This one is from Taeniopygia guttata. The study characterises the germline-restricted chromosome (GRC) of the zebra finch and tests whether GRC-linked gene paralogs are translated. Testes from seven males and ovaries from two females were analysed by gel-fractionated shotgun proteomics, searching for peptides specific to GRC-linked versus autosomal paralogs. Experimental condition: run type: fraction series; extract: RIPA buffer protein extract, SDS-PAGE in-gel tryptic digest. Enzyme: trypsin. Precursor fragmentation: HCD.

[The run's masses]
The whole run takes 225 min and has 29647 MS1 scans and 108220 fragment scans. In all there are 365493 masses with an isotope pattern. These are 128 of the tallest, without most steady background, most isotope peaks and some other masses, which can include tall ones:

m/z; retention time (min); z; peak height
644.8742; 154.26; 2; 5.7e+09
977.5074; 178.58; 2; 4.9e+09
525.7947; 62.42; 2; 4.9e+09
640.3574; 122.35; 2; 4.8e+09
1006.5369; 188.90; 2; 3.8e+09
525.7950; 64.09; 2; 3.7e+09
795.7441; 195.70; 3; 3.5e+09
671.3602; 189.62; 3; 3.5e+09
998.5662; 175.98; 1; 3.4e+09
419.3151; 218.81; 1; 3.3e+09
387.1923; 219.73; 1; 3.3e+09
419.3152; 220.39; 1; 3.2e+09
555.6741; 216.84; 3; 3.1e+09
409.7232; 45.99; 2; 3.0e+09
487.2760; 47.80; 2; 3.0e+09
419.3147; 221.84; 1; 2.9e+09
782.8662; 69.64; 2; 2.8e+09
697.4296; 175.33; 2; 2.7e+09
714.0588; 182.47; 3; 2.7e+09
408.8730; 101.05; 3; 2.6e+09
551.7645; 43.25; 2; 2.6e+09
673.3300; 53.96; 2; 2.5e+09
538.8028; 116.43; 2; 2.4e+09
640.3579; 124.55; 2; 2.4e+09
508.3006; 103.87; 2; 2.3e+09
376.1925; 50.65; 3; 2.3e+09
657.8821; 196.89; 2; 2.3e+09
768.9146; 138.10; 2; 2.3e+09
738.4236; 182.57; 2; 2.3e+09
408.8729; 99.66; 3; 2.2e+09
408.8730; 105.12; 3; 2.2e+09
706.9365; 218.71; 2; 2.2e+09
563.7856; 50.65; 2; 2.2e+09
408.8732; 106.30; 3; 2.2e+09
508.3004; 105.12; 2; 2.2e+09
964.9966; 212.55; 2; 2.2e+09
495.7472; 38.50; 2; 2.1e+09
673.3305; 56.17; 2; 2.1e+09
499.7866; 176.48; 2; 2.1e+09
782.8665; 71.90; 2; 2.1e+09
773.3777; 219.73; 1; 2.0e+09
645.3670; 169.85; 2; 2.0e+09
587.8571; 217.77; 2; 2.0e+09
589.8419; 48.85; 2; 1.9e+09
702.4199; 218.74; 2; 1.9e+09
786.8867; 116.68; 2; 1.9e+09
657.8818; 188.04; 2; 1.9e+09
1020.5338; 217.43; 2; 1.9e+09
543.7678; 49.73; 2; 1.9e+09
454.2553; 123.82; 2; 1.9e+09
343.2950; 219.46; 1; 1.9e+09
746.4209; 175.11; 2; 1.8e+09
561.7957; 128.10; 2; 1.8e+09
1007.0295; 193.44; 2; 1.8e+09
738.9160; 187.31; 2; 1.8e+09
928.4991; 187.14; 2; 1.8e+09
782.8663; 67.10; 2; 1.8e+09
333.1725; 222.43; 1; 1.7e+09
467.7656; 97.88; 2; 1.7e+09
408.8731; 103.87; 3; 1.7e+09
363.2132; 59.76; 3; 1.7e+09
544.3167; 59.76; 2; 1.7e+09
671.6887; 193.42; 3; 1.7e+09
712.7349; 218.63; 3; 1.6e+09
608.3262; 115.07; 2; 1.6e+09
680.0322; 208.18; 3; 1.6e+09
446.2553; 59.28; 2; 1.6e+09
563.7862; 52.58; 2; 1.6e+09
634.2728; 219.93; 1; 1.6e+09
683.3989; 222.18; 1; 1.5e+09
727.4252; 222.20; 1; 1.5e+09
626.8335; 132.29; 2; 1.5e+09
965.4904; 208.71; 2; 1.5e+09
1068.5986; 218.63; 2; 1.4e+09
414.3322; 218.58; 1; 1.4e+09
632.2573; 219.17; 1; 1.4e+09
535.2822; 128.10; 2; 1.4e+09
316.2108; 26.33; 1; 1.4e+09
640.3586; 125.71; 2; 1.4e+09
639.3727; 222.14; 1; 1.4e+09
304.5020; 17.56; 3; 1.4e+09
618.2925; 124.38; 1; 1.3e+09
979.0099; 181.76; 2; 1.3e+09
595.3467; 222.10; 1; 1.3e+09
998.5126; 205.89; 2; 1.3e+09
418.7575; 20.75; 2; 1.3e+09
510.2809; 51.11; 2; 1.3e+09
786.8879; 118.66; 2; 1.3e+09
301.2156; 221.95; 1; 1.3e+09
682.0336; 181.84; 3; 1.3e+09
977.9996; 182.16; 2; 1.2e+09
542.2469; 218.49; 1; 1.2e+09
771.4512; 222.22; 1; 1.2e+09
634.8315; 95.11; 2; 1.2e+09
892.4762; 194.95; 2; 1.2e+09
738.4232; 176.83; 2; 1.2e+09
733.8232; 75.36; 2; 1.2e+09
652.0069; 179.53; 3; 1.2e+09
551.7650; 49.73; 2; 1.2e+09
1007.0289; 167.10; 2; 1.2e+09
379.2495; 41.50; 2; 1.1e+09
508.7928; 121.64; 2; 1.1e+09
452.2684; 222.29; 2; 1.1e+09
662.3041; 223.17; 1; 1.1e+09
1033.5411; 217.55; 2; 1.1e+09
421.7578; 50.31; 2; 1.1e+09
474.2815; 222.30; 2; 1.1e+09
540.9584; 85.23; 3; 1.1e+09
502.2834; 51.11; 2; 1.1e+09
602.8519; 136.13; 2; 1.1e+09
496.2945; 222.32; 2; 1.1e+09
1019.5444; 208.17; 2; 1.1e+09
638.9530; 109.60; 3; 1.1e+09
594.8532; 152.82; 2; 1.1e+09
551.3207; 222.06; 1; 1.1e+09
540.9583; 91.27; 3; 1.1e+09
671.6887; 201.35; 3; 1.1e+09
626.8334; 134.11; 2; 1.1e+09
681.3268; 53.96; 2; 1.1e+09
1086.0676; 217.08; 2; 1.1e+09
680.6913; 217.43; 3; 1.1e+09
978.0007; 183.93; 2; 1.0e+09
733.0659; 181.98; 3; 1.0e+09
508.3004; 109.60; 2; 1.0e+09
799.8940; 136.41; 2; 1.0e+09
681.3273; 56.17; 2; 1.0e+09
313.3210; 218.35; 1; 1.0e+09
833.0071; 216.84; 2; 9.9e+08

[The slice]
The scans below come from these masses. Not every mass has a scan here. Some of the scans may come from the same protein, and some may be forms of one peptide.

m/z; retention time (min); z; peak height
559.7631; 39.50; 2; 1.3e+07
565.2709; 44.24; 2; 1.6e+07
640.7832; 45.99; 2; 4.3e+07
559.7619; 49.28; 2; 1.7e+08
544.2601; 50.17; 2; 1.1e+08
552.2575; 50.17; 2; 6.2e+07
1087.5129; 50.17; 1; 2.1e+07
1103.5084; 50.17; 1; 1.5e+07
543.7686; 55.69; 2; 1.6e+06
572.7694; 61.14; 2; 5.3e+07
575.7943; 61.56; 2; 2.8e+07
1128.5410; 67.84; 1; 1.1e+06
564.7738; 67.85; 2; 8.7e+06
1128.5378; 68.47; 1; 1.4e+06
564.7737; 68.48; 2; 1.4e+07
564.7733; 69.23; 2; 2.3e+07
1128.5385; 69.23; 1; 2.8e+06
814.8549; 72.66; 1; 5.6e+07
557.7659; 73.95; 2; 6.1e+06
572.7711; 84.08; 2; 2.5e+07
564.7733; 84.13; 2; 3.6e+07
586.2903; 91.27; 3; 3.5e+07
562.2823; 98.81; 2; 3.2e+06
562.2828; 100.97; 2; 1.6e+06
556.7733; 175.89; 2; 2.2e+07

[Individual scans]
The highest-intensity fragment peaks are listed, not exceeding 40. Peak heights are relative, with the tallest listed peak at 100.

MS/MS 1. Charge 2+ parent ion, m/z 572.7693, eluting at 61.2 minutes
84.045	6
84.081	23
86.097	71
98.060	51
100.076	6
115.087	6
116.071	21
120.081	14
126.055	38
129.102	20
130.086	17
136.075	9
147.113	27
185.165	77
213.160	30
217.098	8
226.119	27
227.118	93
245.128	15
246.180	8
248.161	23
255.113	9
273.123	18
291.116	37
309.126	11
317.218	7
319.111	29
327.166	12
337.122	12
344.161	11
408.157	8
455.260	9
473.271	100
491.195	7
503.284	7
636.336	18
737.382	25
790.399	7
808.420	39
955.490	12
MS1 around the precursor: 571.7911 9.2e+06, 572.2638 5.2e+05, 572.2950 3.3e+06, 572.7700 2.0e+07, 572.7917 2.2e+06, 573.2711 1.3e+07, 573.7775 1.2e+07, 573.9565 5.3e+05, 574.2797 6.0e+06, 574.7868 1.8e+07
Peptide candidates: {"[Acetyl]-M[Oxidation]FATYPQTK": "90%"}
Protein: Hemoglobin alpha, subunit A (HBAA, B5G3P7) (or a close relative)
Peak labels: y4 = 473.27 | y7 = 808.42 | b2-H2O = 319.11 | y1 = 147.11 | y6 = 737.38 | K-NH3 immonium = 84.08 | y2 = 248.16 | y1-H2O = 129.10 | y5 = 636.34 | b2-CH4SO = 273.12 | y1-NH3 = 130.09 | F immonium = 120.08 | y8 = 955.49 | int(PQT) = 327.17 | b2 = 337.12 | a2 = 309.13 | b3-CH4SO = 344.16 | y4-H2O = 455.26 | Y immonium = 136.08 | b3 = 408.16 | b4-H2O = 491.20 | Q-NH3 immonium = 84.05

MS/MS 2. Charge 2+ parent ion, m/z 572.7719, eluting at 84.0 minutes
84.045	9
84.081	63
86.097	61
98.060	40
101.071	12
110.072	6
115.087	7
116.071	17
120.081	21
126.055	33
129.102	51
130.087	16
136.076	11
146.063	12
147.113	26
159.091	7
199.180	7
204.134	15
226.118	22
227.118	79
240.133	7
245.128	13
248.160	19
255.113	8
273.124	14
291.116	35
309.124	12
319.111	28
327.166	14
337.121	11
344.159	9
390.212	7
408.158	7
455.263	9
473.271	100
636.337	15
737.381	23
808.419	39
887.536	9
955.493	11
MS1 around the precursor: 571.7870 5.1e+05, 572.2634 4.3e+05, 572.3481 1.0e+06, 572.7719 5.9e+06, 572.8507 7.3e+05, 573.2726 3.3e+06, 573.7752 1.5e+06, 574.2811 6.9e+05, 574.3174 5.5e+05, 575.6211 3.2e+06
The same precursor as scan 1, but 23 min later. Shared peaks include that scan's b3, y1, y2, y4, y5, y6, y7 and y8.
Peptide candidates: {"[Acetyl]-M[Oxidation]FATYPQTK": "90%"}
Protein: Hemoglobin alpha, subunit A (HBAA, B5G3P7) (or a close relative)
Peak labels: y4 = 473.27 | K-NH3 immonium = 84.08 | y1-H2O = 129.10 | y7 = 808.42 | b2-H2O = 319.11 | y1 = 147.11 | y6 = 737.38 | F immonium = 120.08 | y2 = 248.16 | y1-NH3 = 130.09 | y5 = 636.34 | b2-CH4SO = 273.12 | int(PQT) = 327.17 | a2 = 309.12 | Q immonium = 101.07 | b2 = 337.12 | y8 = 955.49 | Y immonium = 136.08 | y4-H2O = 455.26 | b3-CH4SO = 344.16 | Q-NH3 immonium = 84.05 | b3 = 408.16

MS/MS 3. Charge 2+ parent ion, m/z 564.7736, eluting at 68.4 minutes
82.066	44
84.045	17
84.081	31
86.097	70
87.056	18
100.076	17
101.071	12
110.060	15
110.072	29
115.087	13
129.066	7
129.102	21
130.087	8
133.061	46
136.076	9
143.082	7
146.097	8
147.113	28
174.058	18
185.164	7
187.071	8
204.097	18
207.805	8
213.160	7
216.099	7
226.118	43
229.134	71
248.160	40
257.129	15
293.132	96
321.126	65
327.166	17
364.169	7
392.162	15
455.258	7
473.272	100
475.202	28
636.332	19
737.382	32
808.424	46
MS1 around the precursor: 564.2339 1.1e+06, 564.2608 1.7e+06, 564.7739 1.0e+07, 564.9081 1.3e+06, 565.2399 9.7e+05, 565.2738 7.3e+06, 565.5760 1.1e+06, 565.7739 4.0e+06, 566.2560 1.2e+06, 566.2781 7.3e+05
Relative to scan 1, the neutral mass is about 15.99 Da lighter. Recurring here: that scan's y1, y2, y4, y5, y6 and y7. Shifted by that mass: that scan's b2 to 321.13, b3 to 392.16.
Peptide candidates: {"[Delta:H(2)C(2)]-M[Oxidation]FATYPQTK": "90%"}
Protein: Hemoglobin alpha, subunit A (HBAA, B5G3P7) (or a close relative)
Peak labels: y4 = 473.27 | a2 = 293.13 | b2 = 321.13 | y7 = 808.42 | int(PQ) = 226.12 | y2 = 248.16 | y6 = 737.38 | K-NH3 immonium = 84.08 | y1 = 147.11 | b4-H2O = 475.20 | y1-H2O = 129.10 | y5 = 636.33 | b1 = 174.06 | Q-NH3 immonium = 84.05 | int(PQT) = 327.17 | b3 = 392.16 | b2-CH4SO = 257.13 | Q immonium = 101.07 | Y immonium = 136.08 | y1-NH3 = 130.09 | y4-H2O = 455.26 | a3 = 364.17

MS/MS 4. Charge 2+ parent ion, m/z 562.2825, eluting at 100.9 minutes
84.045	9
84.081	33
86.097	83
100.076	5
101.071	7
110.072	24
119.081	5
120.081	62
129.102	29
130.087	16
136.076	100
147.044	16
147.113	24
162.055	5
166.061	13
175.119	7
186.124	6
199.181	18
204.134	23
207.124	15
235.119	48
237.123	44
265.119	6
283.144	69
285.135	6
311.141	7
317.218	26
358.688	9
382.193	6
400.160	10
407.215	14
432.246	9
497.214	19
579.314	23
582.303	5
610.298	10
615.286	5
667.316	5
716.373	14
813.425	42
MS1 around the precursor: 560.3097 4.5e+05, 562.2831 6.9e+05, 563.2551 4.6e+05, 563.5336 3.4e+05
Peptide candidates: {"YFPHFDLGK": "99%"}
Protein: Hemoglobin alpha, subunit A (HBAA, B5G3P7) (or a close relative)
Peak labels: Y immonium = 136.08 | L/I immonium = 86.10 | a2 = 283.14 | F immonium = 120.08 | int(PH) = 235.12 | y7 = 813.43 | K-NH3 immonium = 84.08 | y1-H2O = 129.10 | y3 = 317.22 | H immonium = 110.07 | y1 = 147.11 | y5 = 579.31 | y2 = 204.13 | int(PHFD) = 497.21 | y1-NH3 = 130.09 | int(PH-CO) = 207.12 | y7(2+) = 407.22 | y6 = 716.37 | int(HFD) = 400.16 | int(PHFDL) = 610.30 | y4 = 432.25 | y6(2+) = 358.69 | b2 = 311.14 | y2-H2O = 186.12 | int(HF) = 285.14 | int(PHFDLG) = 667.32

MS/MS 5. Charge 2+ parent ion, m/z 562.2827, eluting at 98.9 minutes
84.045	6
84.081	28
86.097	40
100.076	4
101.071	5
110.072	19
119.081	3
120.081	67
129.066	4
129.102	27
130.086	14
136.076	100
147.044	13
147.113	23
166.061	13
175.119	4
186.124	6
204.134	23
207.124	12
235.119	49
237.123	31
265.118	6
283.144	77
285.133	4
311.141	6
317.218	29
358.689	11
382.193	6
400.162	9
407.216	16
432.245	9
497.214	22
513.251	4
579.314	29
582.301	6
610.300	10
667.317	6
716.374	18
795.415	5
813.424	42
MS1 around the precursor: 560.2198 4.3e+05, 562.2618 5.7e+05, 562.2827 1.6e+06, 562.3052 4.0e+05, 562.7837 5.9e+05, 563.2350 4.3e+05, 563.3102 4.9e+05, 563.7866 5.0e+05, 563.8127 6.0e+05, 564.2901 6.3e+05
The same precursor as scan 4, but 2 min earlier. The peaks in common include that scan's y2, y3, y4, y5, y6, y6(2+), y7 and y7(2+).
Peptide candidates: {"YFPHFDLGK": "99%"}
Protein: Hemoglobin alpha, subunit A (HBAA, B5G3P7) (or a close relative)
Peak labels: Y immonium = 136.08 | a2 = 283.14 | F immonium = 120.08 | int(PH) = 235.12 | y7 = 813.42 | L/I immonium = 86.10 | y5 = 579.31 | y3 = 317.22 | K-NH3 immonium = 84.08 | y1-H2O = 129.10 | y2 = 204.13 | y1 = 147.11 | int(PHFD) = 497.21 | H immonium = 110.07 | y6 = 716.37 | y7(2+) = 407.22 | y1-NH3 = 130.09 | int(PH-CO) = 207.12 | y6(2+) = 358.69 | int(PHFDL) = 610.30 | y4 = 432.25 | int(HFD) = 400.16 | y2-H2O = 186.12 | b2 = 311.14 | int(PHFDLG) = 667.32 | y7-H2O = 795.42 | int(HF) = 285.13

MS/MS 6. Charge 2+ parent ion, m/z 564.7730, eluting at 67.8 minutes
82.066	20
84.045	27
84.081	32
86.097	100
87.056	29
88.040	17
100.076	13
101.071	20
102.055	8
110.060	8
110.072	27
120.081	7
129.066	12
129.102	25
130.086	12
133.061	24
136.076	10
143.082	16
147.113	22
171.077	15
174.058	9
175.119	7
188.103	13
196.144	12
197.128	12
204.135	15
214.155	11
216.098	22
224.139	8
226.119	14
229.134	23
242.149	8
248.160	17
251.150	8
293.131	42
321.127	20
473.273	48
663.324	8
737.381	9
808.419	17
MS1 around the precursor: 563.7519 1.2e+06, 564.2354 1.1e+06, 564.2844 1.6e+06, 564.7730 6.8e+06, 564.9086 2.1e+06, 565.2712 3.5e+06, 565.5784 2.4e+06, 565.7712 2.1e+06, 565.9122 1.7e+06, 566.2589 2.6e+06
Against scan 1, the neutral mass is about 15.99 Da lighter. Recurring here: that scan's y1, y2, y4, y6 and y7. Shifted by that mass: that scan's b2 to 321.13.
Peptide candidates: {"[Acetyl]-MFATYPQTK": "85%"}
Protein: Hemoglobin alpha, subunit A (HBAA, B5G3P7) (or a close relative)
Peak labels: y4 = 473.27 | a2 = 293.13 | K-NH3 immonium = 84.08 | Q-NH3 immonium = 84.05 | y1-H2O = 129.10 | y1 = 147.11 | Q immonium = 101.07 | b2 = 321.13 | y7 = 808.42 | y2 = 248.16 | y1-NH3 = 130.09 | Y immonium = 136.08 | b1 = 174.06 | y6 = 737.38 | F immonium = 120.08

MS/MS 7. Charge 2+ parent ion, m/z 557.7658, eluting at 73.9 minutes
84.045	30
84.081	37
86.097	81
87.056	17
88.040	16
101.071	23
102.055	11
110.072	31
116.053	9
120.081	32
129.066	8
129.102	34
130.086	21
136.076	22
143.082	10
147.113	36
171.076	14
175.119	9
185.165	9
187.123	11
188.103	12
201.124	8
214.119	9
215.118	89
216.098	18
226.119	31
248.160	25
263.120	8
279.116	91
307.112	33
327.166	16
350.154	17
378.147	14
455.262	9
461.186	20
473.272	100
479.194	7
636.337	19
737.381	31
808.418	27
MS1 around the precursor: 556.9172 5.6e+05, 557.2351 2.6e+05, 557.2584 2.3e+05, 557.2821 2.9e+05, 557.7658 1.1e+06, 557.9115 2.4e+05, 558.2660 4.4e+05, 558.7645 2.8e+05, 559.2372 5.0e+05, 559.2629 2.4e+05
Against scan 6, this peptide measures about 14.01 Da lighter. Shared peaks include that scan's y1, y2, y4, y6 and y7. Moved by the same mass: scan 6's b2 to 307.11.
Peptide candidates: {"[Formyl]-MFATYPQTK": "90%"}
Protein: Hemoglobin alpha, subunit A (HBAA, B5G3P7) (or a close relative)
Peak labels: y4 = 473.27 | a2 = 279.12 | K-NH3 immonium = 84.08 | y1 = 147.11 | y1-H2O = 129.10 | b2 = 307.11 | F immonium = 120.08 | y6 = 737.38 | int(PQ) = 226.12 | Q-NH3 immonium = 84.05 | y7 = 808.42 | y2 = 248.16 | Q immonium = 101.07 | Y immonium = 136.08 | y1-NH3 = 130.09 | b4-H2O = 461.19 | y5 = 636.34 | a3 = 350.15 | int(PQT) = 327.17 | b3 = 378.15 | y4-H2O = 455.26 | b4 = 479.19

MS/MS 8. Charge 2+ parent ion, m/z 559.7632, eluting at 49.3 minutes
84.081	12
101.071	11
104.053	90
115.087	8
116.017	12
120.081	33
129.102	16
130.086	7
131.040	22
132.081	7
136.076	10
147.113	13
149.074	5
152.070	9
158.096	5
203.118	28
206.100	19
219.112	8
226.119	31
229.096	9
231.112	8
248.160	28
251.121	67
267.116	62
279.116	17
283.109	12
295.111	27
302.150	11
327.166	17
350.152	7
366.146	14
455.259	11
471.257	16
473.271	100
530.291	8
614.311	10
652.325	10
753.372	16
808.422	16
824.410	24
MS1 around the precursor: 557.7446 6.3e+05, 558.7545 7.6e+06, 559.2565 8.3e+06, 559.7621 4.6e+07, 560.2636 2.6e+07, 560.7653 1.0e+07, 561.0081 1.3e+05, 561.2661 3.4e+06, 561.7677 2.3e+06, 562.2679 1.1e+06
Peptide candidates: not identified

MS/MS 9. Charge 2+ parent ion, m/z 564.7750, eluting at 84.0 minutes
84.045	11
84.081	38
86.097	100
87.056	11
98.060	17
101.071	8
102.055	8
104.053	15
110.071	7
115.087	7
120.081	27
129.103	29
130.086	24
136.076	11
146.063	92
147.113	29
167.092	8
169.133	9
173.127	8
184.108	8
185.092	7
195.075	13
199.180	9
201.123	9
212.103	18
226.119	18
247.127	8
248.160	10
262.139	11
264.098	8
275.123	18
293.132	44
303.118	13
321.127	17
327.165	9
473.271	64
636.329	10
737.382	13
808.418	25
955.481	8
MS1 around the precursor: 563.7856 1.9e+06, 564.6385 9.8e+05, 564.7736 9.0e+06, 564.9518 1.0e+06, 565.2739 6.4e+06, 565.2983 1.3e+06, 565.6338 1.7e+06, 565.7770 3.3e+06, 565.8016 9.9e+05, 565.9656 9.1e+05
The same precursor as scan 3, but 16 min later. Recurring here: scan 3's b2, y1, y2, y4, y5, y6 and y7.
Peptide candidates: {"[Delta:H(2)C(2)]-M[Oxidation]FATYPQTK": "90%"}
Protein: Hemoglobin alpha, subunit A (HBAA, B5G3P7) (or a close relative)
Peak labels: a1 = 146.06 | y4 = 473.27 | a2 = 293.13 | K-NH3 immonium = 84.08 | y1 = 147.11 | y1-H2O = 129.10 | F immonium = 120.08 | y7 = 808.42 | y1-NH3 = 130.09 | int(PQ) = 226.12 | b2 = 321.13 | M immonium = 104.05 | b2-H2O = 303.12 | y6 = 737.38 | Y immonium = 136.08 | Q-NH3 immonium = 84.05 | y5 = 636.33 | y2 = 248.16 | int(PQT) = 327.17 | Q immonium = 101.07 | y8 = 955.48

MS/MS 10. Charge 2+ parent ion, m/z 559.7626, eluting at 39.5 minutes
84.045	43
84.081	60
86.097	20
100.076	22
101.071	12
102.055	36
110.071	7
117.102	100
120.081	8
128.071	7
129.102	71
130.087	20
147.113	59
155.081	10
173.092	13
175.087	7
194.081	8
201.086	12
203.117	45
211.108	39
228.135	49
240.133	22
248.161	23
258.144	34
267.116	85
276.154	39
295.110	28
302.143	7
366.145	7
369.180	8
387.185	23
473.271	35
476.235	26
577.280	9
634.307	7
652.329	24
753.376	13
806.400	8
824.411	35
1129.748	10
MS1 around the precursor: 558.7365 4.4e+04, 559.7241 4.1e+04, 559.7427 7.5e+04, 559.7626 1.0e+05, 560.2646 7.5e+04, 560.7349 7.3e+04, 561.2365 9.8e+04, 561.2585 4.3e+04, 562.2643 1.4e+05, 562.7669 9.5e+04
Peptide candidates: unassigned

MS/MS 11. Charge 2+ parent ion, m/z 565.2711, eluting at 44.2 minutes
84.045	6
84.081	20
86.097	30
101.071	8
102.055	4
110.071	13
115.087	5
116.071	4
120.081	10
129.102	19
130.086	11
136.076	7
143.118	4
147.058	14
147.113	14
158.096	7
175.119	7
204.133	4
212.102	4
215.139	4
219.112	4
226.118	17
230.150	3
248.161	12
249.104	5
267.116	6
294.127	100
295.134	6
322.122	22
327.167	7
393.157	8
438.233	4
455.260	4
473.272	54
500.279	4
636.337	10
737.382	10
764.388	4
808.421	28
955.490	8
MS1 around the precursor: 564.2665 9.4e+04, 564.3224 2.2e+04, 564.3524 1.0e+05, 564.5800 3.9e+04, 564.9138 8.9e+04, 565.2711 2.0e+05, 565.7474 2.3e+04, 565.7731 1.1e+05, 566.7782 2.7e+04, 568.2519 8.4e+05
Relative to scan 6, this peptide measures about 1.00 Da heavier. Recurring here: scan 6's y1, y2, y4, y6 and y7. Moved by the same mass: that scan's b2 to 322.12.
Peptide candidates: {"[Carbamyl]-MFATYPQTK": "85%"}
Protein: Hemoglobin alpha, subunit A (HBAA, B5G3P7) (or a close relative)
Peak labels: a2 = 294.13 | y4 = 473.27 | y7 = 808.42 | b2 = 322.12 | K-NH3 immonium = 84.08 | y1-H2O = 129.10 | int(PQ) = 226.12 | a1 = 147.06 | y1 = 147.11 | y2 = 248.16 | y1-NH3 = 130.09 | y5 = 636.34 | F immonium = 120.08 | y6 = 737.38 | Q immonium = 101.07 | b3 = 393.16 | y8 = 955.49 | Y immonium = 136.08 | int(PQT) = 327.17 | Q-NH3 immonium = 84.05 | y4-H2O = 455.26 | int(FA) = 219.11 | y2-H2O = 230.15

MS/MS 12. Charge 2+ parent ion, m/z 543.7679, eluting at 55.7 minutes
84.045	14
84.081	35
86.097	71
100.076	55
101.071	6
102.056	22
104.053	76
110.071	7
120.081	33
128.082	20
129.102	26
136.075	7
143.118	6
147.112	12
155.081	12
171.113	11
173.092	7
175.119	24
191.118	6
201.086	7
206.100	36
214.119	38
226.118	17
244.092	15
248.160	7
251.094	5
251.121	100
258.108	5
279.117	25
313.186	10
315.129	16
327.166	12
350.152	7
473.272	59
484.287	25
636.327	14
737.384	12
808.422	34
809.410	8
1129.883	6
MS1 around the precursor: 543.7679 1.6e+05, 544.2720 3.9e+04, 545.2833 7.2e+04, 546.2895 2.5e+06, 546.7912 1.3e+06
Compared with scan 7, this peptide measures about 28.00 Da lighter. Recurring here: that scan's y1, y2, y4, y5, y6 and y7. Shifted by that mass: scan 7's b2 to 279.12, b3 to 350.15.
Peptide candidates: {"MFATYPQTK": "99%"}
Protein: Hemoglobin alpha, subunit A (HBAA, B5G3P7) (or a close relative)
Peak labels: a2 = 251.12 | M immonium = 104.05 | y4 = 473.27 | K-NH3 immonium = 84.08 | y7 = 808.42 | F immonium = 120.08 | y1-H2O = 129.10 | b2 = 279.12 | int(PQ) = 226.12 | Q-NH3 immonium = 84.05 | y5 = 636.33 | int(PQT) = 327.17 | y6 = 737.38 | y1 = 147.11 | int(AT-H2O) = 155.08 | Y immonium = 136.08 | y2 = 248.16 | b3 = 350.15 | int(AT) = 173.09 | Q immonium = 101.07

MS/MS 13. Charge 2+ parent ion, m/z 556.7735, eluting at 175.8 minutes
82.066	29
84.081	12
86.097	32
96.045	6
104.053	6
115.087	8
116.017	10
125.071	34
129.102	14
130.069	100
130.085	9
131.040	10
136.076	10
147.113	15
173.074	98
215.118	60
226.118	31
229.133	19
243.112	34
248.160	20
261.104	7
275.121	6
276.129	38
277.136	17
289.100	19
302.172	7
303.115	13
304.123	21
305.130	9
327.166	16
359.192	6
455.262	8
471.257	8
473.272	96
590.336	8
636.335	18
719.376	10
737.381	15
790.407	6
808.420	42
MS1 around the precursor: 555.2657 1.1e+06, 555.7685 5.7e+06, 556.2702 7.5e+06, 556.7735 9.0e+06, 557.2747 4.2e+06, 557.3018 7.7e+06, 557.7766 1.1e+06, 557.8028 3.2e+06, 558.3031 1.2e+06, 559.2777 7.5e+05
Compared with scan 3, the neutral mass is about 16.00 Da lighter. Recurring here: that scan's y1, y2, y4, y5, y6 and y7. Shifted by that mass: scan 3's b2 to 305.13.
Peptide candidates: {"[Delta:H(2)C(2)]-MFATYPQTK": "80%"}
Protein: Hemoglobin alpha, subunit A (HBAA, B5G3P7) (or a close relative), if the peptide is right
Peak labels: a1 = 130.07 | y4 = 473.27 | y7 = 808.42 | int(PQ) = 226.12 | y2 = 248.16 | y5 = 636.34 | a2 = 277.14 | int(PQT) = 327.17 | y1 = 147.11 | y6 = 737.38 | y1-H2O = 129.10 | K-NH3 immonium = 84.08 | Y immonium = 136.08 | y6-H2O = 719.38 | b2 = 305.13 | y1-NH3 = 130.09 | y4-H2O = 455.26 | M immonium = 104.05 | y7-H2O = 790.41 | y3-NH3 = 359.19

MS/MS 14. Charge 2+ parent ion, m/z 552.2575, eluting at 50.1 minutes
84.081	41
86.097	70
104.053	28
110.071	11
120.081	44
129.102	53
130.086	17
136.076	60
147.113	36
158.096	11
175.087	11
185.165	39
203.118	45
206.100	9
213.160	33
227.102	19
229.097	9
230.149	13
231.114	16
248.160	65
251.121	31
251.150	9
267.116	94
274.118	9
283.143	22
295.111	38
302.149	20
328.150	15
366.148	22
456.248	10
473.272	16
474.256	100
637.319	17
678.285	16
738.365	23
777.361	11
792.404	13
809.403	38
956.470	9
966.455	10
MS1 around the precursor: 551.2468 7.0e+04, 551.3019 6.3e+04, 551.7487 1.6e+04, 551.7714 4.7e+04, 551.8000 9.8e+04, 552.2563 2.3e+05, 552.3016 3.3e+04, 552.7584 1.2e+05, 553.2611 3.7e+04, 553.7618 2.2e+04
Peptide candidates: {"M[Oxidation]FATYPQ[Deamidated]TK": "98%"}
Protein: Hemoglobin alpha, subunit A (HBAA, B5G3P7) (or a close relative)
Peak labels: y4 = 474.26 | a2 = 267.12 | y2 = 248.16 | Y immonium = 136.08 | y1-H2O = 129.10 | F immonium = 120.08 | K-NH3 immonium = 84.08 | b2 = 295.11 | y7 = 809.40 | y1 = 147.11 | M immonium = 104.05 | y6 = 738.37 | b3 = 366.15 | b3-CH4SO = 302.15 | int(PQ[Deamidated]) = 227.10 | y1-NH3 = 130.09 | y5 = 637.32 | b2-CH4SO = 231.11 | int(PQ[Deamidated]T) = 328.15 | y2-H2O = 230.15 | y4-H2O = 456.25 | y8 = 956.47

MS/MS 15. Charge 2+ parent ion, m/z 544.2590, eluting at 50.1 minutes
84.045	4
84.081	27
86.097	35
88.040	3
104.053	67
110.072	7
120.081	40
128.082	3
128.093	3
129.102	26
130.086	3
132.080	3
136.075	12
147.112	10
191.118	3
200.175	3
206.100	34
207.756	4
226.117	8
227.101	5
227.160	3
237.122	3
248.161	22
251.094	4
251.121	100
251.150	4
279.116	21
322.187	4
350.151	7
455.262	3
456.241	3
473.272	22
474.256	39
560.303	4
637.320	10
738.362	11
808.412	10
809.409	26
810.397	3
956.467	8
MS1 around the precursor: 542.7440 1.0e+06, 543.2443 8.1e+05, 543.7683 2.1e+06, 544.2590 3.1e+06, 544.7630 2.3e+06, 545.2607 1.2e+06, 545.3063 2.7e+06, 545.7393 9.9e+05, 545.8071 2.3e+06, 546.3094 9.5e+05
Compared with scan 12, the neutral mass is about 0.98 Da heavier. Shared peaks include scan 12's b2, b3, y1 and y2. Shifted by that mass: that scan's y4 to 474.26, y5 to 637.32, y6 to 738.36, y7 to 809.41.
Peptide candidates: {"MFATYPQ[Deamidated]TK": "90%"}
Protein: Hemoglobin alpha, subunit A (HBAA, B5G3P7) (or a close relative)
Peak labels: a2 = 251.12 | M immonium = 104.05 | F immonium = 120.08 | y4 = 474.26 | K-NH3 immonium = 84.08 | y7 = 809.41 | y1-H2O = 129.10 | y2 = 248.16 | b2 = 279.12 | Y immonium = 136.08 | y6 = 738.36 | y5 = 637.32 | y1 = 147.11 | y8 = 956.47 | b3 = 350.15 | int(PQ[Deamidated]) = 227.10 | y4-H2O = 456.24 | y1-NH3 = 130.09

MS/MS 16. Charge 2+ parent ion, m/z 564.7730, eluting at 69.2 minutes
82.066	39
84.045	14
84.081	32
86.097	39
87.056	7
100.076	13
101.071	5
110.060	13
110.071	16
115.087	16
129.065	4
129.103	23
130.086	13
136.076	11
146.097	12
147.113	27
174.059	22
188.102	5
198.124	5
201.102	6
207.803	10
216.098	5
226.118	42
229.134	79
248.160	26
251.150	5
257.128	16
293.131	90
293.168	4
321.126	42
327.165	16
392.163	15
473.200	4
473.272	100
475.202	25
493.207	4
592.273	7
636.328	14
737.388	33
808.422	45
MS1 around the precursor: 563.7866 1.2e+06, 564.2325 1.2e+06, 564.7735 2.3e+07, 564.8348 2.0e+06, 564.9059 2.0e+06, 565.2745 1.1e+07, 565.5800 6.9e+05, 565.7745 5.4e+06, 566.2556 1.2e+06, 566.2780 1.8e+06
The same precursor as scan 6. Recurring here: that scan's b1, b2, y1, y2, y4, y6 and y7.
Peptide candidates: {"[Acetyl]-MFATYPQTK": "90%"}
Protein: Hemoglobin alpha, subunit A (HBAA, B5G3P7) (or a close relative)
Peak labels: y4 = 473.27 | a2 = 293.13 | y7 = 808.42 | b2 = 321.13 | int(PQ) = 226.12 | y6 = 737.39 | K-NH3 immonium = 84.08 | y1 = 147.11 | y2 = 248.16 | b4-H2O = 475.20 | y1-H2O = 129.10 | b1 = 174.06 | int(PQT) = 327.17 | b3 = 392.16 | y5 = 636.33 | Q-NH3 immonium = 84.05 | y1-NH3 = 130.09 | Y immonium = 136.08 | Q immonium = 101.07 | int(PQ-CO) = 198.12 | b4 = 493.21

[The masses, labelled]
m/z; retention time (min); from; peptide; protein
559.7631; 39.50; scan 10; not assigned; -
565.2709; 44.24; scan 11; [Carbamyl]-MFATYPQTK; HBAA (or a close relative)
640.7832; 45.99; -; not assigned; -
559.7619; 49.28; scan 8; not assigned; -
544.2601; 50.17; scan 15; MFATYPQ[Deamidated]TK; HBAA (or a close relative)
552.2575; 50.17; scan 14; M[Oxidation]FATYPQ[Deamidated]TK; HBAA (or a close relative)
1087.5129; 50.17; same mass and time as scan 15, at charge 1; MFATYPQ[Deamidated]TK; HBAA (or a close relative)
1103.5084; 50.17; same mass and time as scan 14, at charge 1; M[Oxidation]FATYPQ[Deamidated]TK; HBAA (or a close relative)
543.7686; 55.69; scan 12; MFATYPQTK; HBAA (or a close relative)
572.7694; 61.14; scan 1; [Acetyl]-M[Oxidation]FATYPQTK; HBAA (or a close relative)
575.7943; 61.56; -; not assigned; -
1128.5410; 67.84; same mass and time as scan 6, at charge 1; [Acetyl]-MFATYPQTK; HBAA (or a close relative)
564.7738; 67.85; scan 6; [Acetyl]-MFATYPQTK; HBAA (or a close relative)
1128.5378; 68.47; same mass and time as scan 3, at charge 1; [Delta:H(2)C(2)]-M[Oxidation]FATYPQTK; HBAA (or a close relative)
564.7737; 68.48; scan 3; [Delta:H(2)C(2)]-M[Oxidation]FATYPQTK; HBAA (or a close relative)
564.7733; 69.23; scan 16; [Acetyl]-MFATYPQTK; HBAA (or a close relative)
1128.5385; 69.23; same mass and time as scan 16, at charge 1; [Acetyl]-MFATYPQTK; HBAA (or a close relative)
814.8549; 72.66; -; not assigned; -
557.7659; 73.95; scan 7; [Formyl]-MFATYPQTK; HBAA (or a close relative)
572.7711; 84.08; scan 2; [Acetyl]-M[Oxidation]FATYPQTK; HBAA (or a close relative)
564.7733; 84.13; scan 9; [Delta:H(2)C(2)]-M[Oxidation]FATYPQTK; HBAA (or a close relative)
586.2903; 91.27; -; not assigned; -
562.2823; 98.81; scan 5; YFPHFDLGK; HBAA (or a close relative)
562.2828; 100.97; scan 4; YFPHFDLGK; HBAA (or a close relative)
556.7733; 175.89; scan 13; [Delta:H(2)C(2)]-MFATYPQTK (uncertain); HBAA (or a close relative), if the peptide is right

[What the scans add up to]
- Scans 1, 2, 3, 4, 5, 6, 7, 9, 11, 12, 14, 15 and 16: 2 peptides of Hemoglobin alpha, subunit A (HBAA, B5G3P7). These scans cover residues 33-41 and 43-51 of its 142 residues. Scan 13 may belong here too.